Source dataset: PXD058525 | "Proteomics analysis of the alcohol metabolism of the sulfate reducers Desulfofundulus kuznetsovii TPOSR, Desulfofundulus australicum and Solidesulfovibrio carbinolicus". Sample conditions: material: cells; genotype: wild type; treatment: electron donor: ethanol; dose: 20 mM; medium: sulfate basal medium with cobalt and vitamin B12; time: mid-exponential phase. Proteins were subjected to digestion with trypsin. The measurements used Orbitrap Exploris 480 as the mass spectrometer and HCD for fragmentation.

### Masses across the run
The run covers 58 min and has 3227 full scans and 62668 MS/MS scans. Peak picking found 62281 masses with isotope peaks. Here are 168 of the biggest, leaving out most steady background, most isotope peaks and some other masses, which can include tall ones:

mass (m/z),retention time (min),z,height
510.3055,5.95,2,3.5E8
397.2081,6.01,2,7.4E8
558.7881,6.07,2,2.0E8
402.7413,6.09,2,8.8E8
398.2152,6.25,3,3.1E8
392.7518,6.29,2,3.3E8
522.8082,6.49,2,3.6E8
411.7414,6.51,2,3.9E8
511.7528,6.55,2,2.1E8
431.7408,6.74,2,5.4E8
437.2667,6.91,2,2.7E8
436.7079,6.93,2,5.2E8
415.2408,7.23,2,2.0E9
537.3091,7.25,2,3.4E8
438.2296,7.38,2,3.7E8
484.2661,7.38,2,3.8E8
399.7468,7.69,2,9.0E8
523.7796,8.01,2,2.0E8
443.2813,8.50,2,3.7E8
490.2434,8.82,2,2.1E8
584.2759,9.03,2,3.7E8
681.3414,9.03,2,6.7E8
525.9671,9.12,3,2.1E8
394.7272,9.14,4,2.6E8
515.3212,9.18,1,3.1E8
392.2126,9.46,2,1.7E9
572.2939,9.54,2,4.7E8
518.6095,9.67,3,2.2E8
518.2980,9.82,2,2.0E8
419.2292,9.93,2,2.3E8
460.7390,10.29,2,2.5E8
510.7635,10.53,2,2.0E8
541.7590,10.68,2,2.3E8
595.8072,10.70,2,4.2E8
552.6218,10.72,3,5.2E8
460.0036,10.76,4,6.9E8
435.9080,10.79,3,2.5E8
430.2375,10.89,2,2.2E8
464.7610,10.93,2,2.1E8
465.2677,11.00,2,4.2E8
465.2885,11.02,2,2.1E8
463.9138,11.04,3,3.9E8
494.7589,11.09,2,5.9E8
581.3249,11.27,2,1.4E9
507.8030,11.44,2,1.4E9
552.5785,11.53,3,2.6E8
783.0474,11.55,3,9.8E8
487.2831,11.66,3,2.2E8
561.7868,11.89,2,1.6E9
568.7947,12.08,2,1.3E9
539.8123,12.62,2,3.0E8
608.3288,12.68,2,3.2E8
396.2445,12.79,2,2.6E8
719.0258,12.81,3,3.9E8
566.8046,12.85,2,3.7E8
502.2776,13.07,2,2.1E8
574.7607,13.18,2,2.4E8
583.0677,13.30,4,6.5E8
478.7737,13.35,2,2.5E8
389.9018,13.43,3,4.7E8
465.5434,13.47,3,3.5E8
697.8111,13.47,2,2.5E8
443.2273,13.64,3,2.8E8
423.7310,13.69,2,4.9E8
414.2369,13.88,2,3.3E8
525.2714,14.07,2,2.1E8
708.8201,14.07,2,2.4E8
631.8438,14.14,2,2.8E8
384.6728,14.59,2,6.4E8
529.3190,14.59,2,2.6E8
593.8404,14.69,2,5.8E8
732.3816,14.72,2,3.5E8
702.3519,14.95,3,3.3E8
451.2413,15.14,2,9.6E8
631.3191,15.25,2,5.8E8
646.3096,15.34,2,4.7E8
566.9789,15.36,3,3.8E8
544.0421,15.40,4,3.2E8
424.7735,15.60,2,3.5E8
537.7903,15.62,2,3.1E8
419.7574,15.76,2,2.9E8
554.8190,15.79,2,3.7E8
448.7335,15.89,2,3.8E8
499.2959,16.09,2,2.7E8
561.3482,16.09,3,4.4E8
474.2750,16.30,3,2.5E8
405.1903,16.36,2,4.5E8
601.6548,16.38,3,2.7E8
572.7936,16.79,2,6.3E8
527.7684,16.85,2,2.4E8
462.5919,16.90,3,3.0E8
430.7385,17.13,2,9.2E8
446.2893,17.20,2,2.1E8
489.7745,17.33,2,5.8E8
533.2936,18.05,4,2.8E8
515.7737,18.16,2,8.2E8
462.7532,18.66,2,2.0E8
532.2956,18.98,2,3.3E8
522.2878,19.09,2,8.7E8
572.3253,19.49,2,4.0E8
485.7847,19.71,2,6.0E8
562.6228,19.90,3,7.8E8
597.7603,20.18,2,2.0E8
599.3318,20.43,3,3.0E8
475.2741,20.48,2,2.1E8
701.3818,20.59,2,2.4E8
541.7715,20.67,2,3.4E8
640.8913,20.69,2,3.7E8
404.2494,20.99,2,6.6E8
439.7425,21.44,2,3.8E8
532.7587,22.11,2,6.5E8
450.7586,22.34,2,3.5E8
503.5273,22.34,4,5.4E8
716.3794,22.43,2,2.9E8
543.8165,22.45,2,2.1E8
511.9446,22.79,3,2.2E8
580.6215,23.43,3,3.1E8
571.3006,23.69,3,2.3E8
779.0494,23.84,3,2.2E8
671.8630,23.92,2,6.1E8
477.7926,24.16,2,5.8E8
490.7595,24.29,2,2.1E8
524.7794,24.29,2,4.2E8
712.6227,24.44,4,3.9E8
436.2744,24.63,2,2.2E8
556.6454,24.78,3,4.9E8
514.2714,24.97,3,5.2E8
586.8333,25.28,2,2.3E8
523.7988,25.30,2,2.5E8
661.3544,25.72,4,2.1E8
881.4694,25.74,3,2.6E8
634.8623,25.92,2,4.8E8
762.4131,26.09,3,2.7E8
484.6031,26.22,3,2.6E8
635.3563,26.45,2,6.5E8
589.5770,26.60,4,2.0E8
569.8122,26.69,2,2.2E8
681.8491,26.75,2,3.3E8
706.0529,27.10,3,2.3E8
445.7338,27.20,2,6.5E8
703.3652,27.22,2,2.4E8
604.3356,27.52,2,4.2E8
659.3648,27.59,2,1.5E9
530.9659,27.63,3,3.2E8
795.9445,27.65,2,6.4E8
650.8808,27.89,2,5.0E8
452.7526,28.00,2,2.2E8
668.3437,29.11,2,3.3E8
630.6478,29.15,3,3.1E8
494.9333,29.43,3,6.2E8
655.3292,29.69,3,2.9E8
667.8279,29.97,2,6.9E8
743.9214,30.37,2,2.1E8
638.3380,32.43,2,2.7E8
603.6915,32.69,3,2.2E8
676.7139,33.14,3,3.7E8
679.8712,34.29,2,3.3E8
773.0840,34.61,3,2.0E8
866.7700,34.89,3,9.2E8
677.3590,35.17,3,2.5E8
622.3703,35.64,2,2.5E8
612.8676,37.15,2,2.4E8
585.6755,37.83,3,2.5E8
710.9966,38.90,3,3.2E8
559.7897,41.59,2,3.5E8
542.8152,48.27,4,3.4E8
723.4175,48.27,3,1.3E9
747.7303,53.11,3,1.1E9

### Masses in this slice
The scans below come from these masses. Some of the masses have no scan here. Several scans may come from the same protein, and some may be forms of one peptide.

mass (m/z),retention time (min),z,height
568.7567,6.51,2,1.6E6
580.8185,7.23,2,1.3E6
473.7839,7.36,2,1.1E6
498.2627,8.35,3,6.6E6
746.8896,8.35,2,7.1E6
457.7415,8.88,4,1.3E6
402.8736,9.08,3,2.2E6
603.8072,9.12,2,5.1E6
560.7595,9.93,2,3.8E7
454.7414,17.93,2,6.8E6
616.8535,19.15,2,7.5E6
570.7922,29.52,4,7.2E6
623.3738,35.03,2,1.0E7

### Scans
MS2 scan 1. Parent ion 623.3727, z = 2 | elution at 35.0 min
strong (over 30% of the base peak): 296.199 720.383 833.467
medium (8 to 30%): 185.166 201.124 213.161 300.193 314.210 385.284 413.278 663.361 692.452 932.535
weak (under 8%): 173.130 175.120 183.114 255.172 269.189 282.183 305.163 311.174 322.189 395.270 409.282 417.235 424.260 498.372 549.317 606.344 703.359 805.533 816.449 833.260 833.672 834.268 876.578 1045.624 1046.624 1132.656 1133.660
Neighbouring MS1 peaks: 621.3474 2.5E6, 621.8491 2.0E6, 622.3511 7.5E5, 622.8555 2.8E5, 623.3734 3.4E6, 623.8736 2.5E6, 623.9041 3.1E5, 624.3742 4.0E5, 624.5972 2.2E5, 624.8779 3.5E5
Top candidate: ISLVIGGGNIFR [99%]
Annotation:
a2: 173.13
y1: 175.12
b2-H2O: 183.11
int. LV-CO: 185.17
b2: 201.12
int. LV: 213.16
int. SLV-H2O: 282.18
b3-H2O: 296.20
int. SLV: 300.19
y2-NH3: 305.16
b3: 314.21
y2: 322.19
a4: 385.28
b4-H2O: 395.27
b4: 413.28
y8++: 417.24
y4: 549.32
y5: 606.34
y6: 663.36
y7-NH3: 703.36
y7: 720.38
y8-NH3: 816.45
y8: 833.47
y9: 932.54
y10: 1045.62
y10 13C: 1046.62
y11: 1132.66
y11 13C: 1133.66

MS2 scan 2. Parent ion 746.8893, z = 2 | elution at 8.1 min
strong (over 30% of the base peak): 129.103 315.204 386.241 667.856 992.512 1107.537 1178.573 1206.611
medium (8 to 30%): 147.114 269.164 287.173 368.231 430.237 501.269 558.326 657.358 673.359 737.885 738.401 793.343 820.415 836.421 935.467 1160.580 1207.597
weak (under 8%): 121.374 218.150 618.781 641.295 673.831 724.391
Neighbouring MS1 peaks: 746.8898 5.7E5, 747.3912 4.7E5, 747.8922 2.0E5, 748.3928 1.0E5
Top candidate: GTKVDGVYDKDPAK [99%]
Annotation:
y1-H2O: 129.10
y1: 147.11
y2: 218.15
b3-H2O: 269.16
b3: 287.17
y3: 315.20
b4-H2O: 368.23
b4: 386.24
y4: 430.24
b5: 501.27
y5: 558.33
b7: 657.36
y12++: 667.86
y6: 673.36
b13++: 673.83
precursor-H2O++: 737.89
b8: 820.42
y7: 836.42
y9: 992.51
y10: 1107.54
b11-H2O: 1160.58
b11: 1178.57
y11: 1206.61

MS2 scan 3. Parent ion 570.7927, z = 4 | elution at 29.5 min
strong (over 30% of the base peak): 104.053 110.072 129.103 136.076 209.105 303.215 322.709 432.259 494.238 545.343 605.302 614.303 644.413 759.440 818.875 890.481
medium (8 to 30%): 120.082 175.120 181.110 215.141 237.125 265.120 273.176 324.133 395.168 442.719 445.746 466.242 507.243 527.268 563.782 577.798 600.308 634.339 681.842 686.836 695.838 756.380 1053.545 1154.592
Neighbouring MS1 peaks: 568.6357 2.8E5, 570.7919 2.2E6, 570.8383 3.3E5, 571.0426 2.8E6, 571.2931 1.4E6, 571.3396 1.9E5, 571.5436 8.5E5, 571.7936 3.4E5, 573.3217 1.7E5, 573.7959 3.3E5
Top candidate: HADAVKFDELTYMDVLEKR [99%]
Annotation:
Imm-M: 104.05
Imm-H: 110.07
Imm-F: 120.08
Imm-Y: 136.08
y1: 175.12
a2: 181.11
b2: 209.11
int. LT: 215.14
int. TY-CO: 237.13
int. TY: 265.12
y4++: 273.18
y2: 303.22
y5++: 322.71
b3: 324.13
b4: 395.17
y3: 432.26
b8++: 442.72
y7++: 445.75
y11+++: 466.24
b5: 494.24
b9++: 507.24
y4: 545.34
b10++: 563.78
y9++: 577.80
b6-NH3: 605.30
b11++: 614.30
y10++: 634.34
y5: 644.41
b12-H2O++: 686.84
b12++: 695.84
y12++: 756.38
y6: 759.44
b14++: 818.88
y7: 890.48
y8: 1053.55
y9: 1154.59

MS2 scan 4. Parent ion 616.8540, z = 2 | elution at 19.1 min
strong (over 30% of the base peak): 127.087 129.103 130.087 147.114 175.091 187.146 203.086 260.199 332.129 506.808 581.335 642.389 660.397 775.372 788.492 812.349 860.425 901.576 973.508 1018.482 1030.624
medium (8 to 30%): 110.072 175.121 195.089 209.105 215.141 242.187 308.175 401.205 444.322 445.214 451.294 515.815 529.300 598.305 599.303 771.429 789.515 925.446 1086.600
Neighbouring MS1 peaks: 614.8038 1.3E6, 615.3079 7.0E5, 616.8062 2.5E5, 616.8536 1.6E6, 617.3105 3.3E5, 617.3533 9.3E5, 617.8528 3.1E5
Top candidate: AMELKSEAILK [99%]
Annotation:
y1-H2O: 129.10
y1-NH3: 130.09
y1: 147.11
a2: 175.09
b2: 203.09
y2-H2O: 242.19
y2: 260.20
b3: 332.13
int. SEAI: 401.21
y4: 444.32
b4: 445.21
y8++: 451.29
y9-H2O++: 506.81
y9++: 515.82
y10++: 581.34
y6-H2O: 642.39
y6: 660.40
y7: 788.49
b8: 860.43
y8: 901.58
b9: 973.51
y9: 1030.62
b10: 1086.60

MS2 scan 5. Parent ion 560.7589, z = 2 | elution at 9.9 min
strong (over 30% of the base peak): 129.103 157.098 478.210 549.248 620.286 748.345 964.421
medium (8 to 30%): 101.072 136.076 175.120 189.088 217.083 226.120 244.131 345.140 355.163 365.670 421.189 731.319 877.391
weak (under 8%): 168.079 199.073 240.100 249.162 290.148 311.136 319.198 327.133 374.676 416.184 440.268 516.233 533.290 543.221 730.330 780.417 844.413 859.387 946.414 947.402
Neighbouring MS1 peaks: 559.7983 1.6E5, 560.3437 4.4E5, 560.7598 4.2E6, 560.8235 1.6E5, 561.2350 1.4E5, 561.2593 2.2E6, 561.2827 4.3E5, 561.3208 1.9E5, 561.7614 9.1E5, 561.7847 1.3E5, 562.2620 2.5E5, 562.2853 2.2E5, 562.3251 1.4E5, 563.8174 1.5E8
Top candidate: GVSEQAAGMDR [99%]
Annotation:
Imm-Q: 101.07
a2: 129.10
b2: 157.10
y1: 175.12
int. SE-CO: 189.09
int. SE-H2O: 199.07
int. SE: 217.08
b3-H2O: 226.12
b3: 244.13
y2: 290.15
int. SEQ-H2O: 327.13
int. SEQ: 345.14
b4-H2O: 355.16
y7-H2O++: 365.67
y7++: 374.68
y3: 421.19
y4: 478.21
y5: 549.25
y6: 620.29
y7-H2O: 730.33
y7-NH3: 731.32
y7: 748.35
y8: 877.39
y9-H2O: 946.41
y9-NH3: 947.40
y9: 964.42

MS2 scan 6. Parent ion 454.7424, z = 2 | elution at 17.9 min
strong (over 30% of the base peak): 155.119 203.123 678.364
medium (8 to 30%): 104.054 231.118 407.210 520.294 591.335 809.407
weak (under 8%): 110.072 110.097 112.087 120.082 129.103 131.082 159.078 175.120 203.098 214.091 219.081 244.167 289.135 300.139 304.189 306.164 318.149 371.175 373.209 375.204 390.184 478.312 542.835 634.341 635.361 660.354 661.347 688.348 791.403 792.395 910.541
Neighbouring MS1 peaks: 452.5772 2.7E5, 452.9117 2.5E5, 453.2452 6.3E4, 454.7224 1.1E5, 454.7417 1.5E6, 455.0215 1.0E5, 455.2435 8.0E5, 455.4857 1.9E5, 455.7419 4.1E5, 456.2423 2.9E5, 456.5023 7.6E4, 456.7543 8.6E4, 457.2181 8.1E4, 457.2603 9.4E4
Top candidate: VMSAITMR [99%]
Annotation:
Imm-M: 104.05
Imm-R-NH3: 112.09
int. SA-CO: 131.08
int. SA: 159.08
y1: 175.12
a2: 203.12
int. MS: 219.08
b2: 231.12
y2-NH3: 289.14
b3-H2O: 300.14
y2: 306.16
b3: 318.15
b4-H2O: 371.18
int. SAIT: 373.21
y3-NH3: 390.18
y3: 407.21
y4: 520.29
y5: 591.34
y6-H2O: 660.35
y6: 678.36
y7-H2O: 791.40
y7: 809.41

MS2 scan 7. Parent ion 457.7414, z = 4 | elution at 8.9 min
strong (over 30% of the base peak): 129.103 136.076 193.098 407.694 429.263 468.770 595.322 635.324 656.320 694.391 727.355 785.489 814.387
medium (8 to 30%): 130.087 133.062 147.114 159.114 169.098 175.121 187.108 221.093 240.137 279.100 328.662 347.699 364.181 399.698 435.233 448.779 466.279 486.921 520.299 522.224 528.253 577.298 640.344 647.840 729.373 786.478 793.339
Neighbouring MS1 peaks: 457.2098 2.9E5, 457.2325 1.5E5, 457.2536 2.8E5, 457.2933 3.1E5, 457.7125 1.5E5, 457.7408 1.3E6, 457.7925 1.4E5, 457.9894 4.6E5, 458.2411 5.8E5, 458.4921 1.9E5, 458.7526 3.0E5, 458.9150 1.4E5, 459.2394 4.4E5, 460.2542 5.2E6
Top candidate: VDGVYDKDPAKHADAVK [90%]
Annotation:
y1-H2O: 129.10
y1-NH3: 130.09
Imm-Y: 136.08
y1: 147.11
y3++: 159.11
a2: 187.11
y9++: 468.77
b15+++: 528.25
y6: 640.34
y12++: 647.84
y13++: 729.37

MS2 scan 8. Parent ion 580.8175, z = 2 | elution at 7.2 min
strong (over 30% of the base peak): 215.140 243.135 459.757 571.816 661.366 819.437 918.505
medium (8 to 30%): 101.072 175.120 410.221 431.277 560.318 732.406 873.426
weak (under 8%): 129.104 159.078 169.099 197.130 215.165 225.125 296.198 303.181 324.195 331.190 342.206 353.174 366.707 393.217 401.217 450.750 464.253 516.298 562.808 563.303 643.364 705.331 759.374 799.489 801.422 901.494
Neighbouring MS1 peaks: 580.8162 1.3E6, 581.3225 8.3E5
Top candidate: EIVSATEKGAR [90%]
Annotation:
int. SA: 159.08
y1: 175.12
a2: 215.14
b2-H2O: 225.13
b2: 243.14
y3: 303.18
b3-H2O: 324.20
y6++: 331.19
b3: 342.21
y7++: 366.71
y8-H2O++: 401.22
y8++: 410.22
y4: 431.28
y9-H2O++: 450.75
y9++: 459.76
y10++: 516.30
y5: 560.32
precursor-H2O++: 571.82
y6: 661.37
y7: 732.41
y8-H2O: 801.42
y8: 819.44
y9: 918.51

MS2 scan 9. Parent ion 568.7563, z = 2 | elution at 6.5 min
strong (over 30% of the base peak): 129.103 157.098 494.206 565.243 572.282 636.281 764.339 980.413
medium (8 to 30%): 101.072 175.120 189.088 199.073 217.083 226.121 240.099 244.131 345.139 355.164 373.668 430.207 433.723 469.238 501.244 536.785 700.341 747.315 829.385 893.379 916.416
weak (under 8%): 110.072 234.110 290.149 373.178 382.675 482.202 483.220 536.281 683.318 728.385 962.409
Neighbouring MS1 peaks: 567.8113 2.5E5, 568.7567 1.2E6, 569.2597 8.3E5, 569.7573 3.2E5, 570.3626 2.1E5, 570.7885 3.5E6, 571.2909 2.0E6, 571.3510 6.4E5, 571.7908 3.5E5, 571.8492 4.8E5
Compared with scan 5, the neutral mass is about 15.99 Da heavier. The peaks in common include scan 5's b2, b3, y1 and y2. Shifted by that mass, divided by the ion's charge: that scan's y4 to 494.21, y5 to 565.24, y6 to 636.28, y7 to 764.34, y7++ to 382.68.
Top candidate: GVSEQAAGM(+15.99)DR [99%]
Annotation:
Imm-Q: 101.07
a2: 129.10
b2: 157.10
y1: 175.12
int. SE-CO: 189.09
int. SE-H2O: 199.07
int. SE: 217.08
b3-H2O: 226.12
b3: 244.13
y2: 290.15
b4-H2O: 355.16
b4: 373.18
y7-H2O++: 373.67
y7++: 382.68
y4-CH4SO: 430.21
y9-NH3++: 482.20
b5-H2O: 483.22
y4: 494.21
y5-CH4SO: 501.24
y5: 565.24
y6-CH4SO: 572.28
y6: 636.28
y7-CH4SO: 700.34
y7-NH3: 747.32
y7: 764.34
y8-CH4SO: 829.39
y8: 893.38
y9-CH4SO: 916.42
y9-H2O: 962.41
y9: 980.41

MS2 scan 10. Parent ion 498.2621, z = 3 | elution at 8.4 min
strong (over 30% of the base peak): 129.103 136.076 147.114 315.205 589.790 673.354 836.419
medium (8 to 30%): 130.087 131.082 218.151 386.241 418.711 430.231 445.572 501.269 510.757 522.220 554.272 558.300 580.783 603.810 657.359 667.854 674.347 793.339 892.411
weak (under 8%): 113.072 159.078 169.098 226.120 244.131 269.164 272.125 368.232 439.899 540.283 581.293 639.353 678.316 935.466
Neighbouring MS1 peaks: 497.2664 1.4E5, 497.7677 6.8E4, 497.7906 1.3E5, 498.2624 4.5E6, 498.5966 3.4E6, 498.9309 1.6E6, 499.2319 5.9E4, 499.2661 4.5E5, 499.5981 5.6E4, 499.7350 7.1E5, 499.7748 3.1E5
Same neutral mass as scan 2, in a different charge state and at about the same time. Recurring here: that scan's b7, y1, y2, y3, y4, y6, y7 and y12++.
Top candidate: GTKVDGVYDKDPAK [99%]
Annotation:
y1-H2O: 129.10
y1-NH3: 130.09
a2: 131.08
Imm-Y: 136.08
y1: 147.11
b2: 159.08
int. PA: 169.10
y2: 218.15
int. DK: 244.13
b3-H2O: 269.16
int. VDG: 272.13
y3: 315.21
b4-H2O: 368.23
b4: 386.24
y7++: 418.71
y4: 430.23
y12+++: 445.57
b5: 501.27
int. YDKD: 522.22
b6-H2O: 540.28
y10++: 554.27
b11-H2O++: 580.78
b11++: 589.79
y11++: 603.81
b7-H2O: 639.35
b7: 657.36
y12++: 667.85
y6: 673.35
y7: 836.42

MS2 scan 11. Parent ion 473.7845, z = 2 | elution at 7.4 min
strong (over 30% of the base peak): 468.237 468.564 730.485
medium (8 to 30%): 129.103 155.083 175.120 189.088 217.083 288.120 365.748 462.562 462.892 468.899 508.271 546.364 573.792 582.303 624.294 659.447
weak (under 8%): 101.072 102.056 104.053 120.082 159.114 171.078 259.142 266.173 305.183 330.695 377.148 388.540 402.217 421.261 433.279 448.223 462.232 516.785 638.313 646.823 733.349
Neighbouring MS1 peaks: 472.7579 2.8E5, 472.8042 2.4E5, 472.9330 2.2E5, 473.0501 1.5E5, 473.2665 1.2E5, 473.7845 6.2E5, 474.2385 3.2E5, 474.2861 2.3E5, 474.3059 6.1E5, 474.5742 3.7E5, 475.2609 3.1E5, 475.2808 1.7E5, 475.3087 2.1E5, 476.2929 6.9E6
Top candidate: SEAILKGTK [99%]
Annotation:
Imm-E: 102.06
y1-H2O: 129.10
a2: 189.09
b2: 217.08
b3: 288.12
y3: 305.18
y7++: 365.75
y8-H2O++: 421.26
y4: 433.28
y5: 546.36
y6: 659.45
y7: 730.49

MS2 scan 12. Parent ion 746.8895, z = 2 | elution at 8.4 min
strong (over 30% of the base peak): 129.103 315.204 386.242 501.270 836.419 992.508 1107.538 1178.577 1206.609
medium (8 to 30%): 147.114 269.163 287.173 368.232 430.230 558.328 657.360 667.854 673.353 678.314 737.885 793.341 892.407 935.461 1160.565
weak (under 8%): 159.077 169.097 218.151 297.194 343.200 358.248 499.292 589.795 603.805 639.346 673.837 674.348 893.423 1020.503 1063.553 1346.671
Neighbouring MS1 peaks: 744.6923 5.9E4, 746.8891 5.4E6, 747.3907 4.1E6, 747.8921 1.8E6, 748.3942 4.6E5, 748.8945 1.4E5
The same neutral mass as scan 10, at another charge and at about the same time. Recurring here: that scan's y1, y2, y3, y4, y6, y7, y11++ and y12++.
Top candidate: GTKVDGVYDKDPAK [99%]
Annotation:
y1-H2O: 129.10
y1: 147.11
b2: 159.08
int. PA: 169.10
y2: 218.15
b3-H2O: 269.16
b3: 287.17
y3-H2O: 297.19
y3: 315.20
int. KVD: 343.20
a4: 358.25
b4-H2O: 368.23
b4: 386.24
y4: 430.23
b5: 501.27
y5: 558.33
b11++: 589.80
y11++: 603.81
b7-H2O: 639.35
b7: 657.36
y12++: 667.85
y6: 673.35
b13++: 673.84
precursor-H2O++: 737.89
y7: 836.42
b9: 935.46
y9: 992.51
b10: 1063.55
y10: 1107.54
b11-H2O: 1160.57
b11: 1178.58
y11: 1206.61
b13: 1346.67

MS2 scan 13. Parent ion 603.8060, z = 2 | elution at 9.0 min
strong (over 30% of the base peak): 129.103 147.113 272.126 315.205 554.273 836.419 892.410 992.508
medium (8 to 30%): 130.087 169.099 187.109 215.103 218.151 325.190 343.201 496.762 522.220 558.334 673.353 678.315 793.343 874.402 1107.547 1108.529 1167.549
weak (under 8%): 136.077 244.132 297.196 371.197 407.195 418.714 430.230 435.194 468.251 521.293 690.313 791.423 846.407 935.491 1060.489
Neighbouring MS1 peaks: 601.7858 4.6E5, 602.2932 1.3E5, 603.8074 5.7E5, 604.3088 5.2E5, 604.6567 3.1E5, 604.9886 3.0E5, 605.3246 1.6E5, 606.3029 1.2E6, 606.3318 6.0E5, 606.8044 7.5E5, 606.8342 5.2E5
Relative to scan 2, the neutral mass is about 286.17 Da lighter. Shared peaks include scan 2's y2, y3, y4, y5, y6, y7, y9 and y10. Moved by the same mass: scan 2's b5 to 215.10 (b2 here), b7 to 371.20 (b4 here), b11 to 892.41 (b8 here).
Top candidate: VDGVYDKDPAK [99%]
Annotation:
y1-H2O: 129.10
y1-NH3: 130.09
Imm-Y: 136.08
y1: 147.11
int. PA: 169.10
a2: 187.11
b2: 215.10
y2: 218.15
a3: 244.13
b3: 272.13
y3-H2O: 297.20
y3: 315.21
a4: 343.20
b4: 371.20
int. YDK: 407.20
y7++: 418.71
y4: 430.23
y8++: 468.25
y9++: 496.76
int. YDKD: 522.22
y10++: 554.27
y5: 558.33
y6: 673.35
y7: 836.42
b8-H2O: 874.40
b8: 892.41
y8: 935.49
y9: 992.51
b10: 1060.49
y10: 1107.55

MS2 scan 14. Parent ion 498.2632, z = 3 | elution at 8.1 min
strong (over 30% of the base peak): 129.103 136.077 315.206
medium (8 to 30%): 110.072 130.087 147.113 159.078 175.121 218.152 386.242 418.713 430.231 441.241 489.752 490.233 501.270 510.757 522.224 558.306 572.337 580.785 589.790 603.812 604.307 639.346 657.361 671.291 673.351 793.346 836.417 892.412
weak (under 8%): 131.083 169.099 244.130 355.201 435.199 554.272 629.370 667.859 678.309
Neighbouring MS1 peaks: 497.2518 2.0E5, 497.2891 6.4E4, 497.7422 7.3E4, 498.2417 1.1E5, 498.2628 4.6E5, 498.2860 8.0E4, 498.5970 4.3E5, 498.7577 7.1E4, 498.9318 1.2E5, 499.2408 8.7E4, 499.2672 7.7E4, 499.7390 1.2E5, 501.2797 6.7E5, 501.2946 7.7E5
Same precursor as scan 10 and at about the same time. Recurring here: that scan's y3, y4, y6, y7, y7++, y10++, y11++ and y12++.
Top candidate: GTKVDGVYDKDPAK [99%]
Annotation:
y1-H2O: 129.10
y1-NH3: 130.09
a2: 131.08
Imm-Y: 136.08
y1: 147.11
b2: 159.08
int. PA: 169.10
y2: 218.15
int. DK: 244.13
y3: 315.21
b4: 386.24
y7++: 418.71
y4: 430.23
b5: 501.27
int. YDKD: 522.22
y10++: 554.27
b11-H2O++: 580.79
b11++: 589.79
y11++: 603.81
y11++ 13C: 604.31
b7-H2O: 639.35
b7: 657.36
y12++: 667.86
y6: 673.35
y7: 836.42

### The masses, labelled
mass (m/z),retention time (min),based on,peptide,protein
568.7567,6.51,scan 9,GVSEQAAGM(+15.99)DR,pyrH
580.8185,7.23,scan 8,EIVSATEKGAR,pyrH
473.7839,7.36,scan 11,SEAILKGTK,pyrH
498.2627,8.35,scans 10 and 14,GTKVDGVYDKDPAK,pyrH
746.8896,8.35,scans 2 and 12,GTKVDGVYDKDPAK,pyrH
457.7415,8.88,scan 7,VDGVYDKDPAKHADAVK,pyrH
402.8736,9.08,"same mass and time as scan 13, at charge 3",VDGVYDKDPAK,pyrH
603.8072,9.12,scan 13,VDGVYDKDPAK,pyrH
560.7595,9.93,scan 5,GVSEQAAGMDR,pyrH
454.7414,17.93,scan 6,VMSAITMR,pyrH
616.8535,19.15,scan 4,AMELKSEAILK,pyrH
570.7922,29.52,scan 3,HADAVKFDELTYMDVLEKR,pyrH
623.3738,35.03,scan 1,ISLVIGGGNIFR,pyrH

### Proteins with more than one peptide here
- Scans 1, 2, 3, 4, 5, 6, 7, 8, 9, 10, 11, 12, 13 and 14: 10 peptides of Uridylate kinase (pyrH, A0A4P6HH07, Solidesulfovibrio carbinolicus). These scans cover residues 37-70, 101-108 and 150-193 of its 240 residues.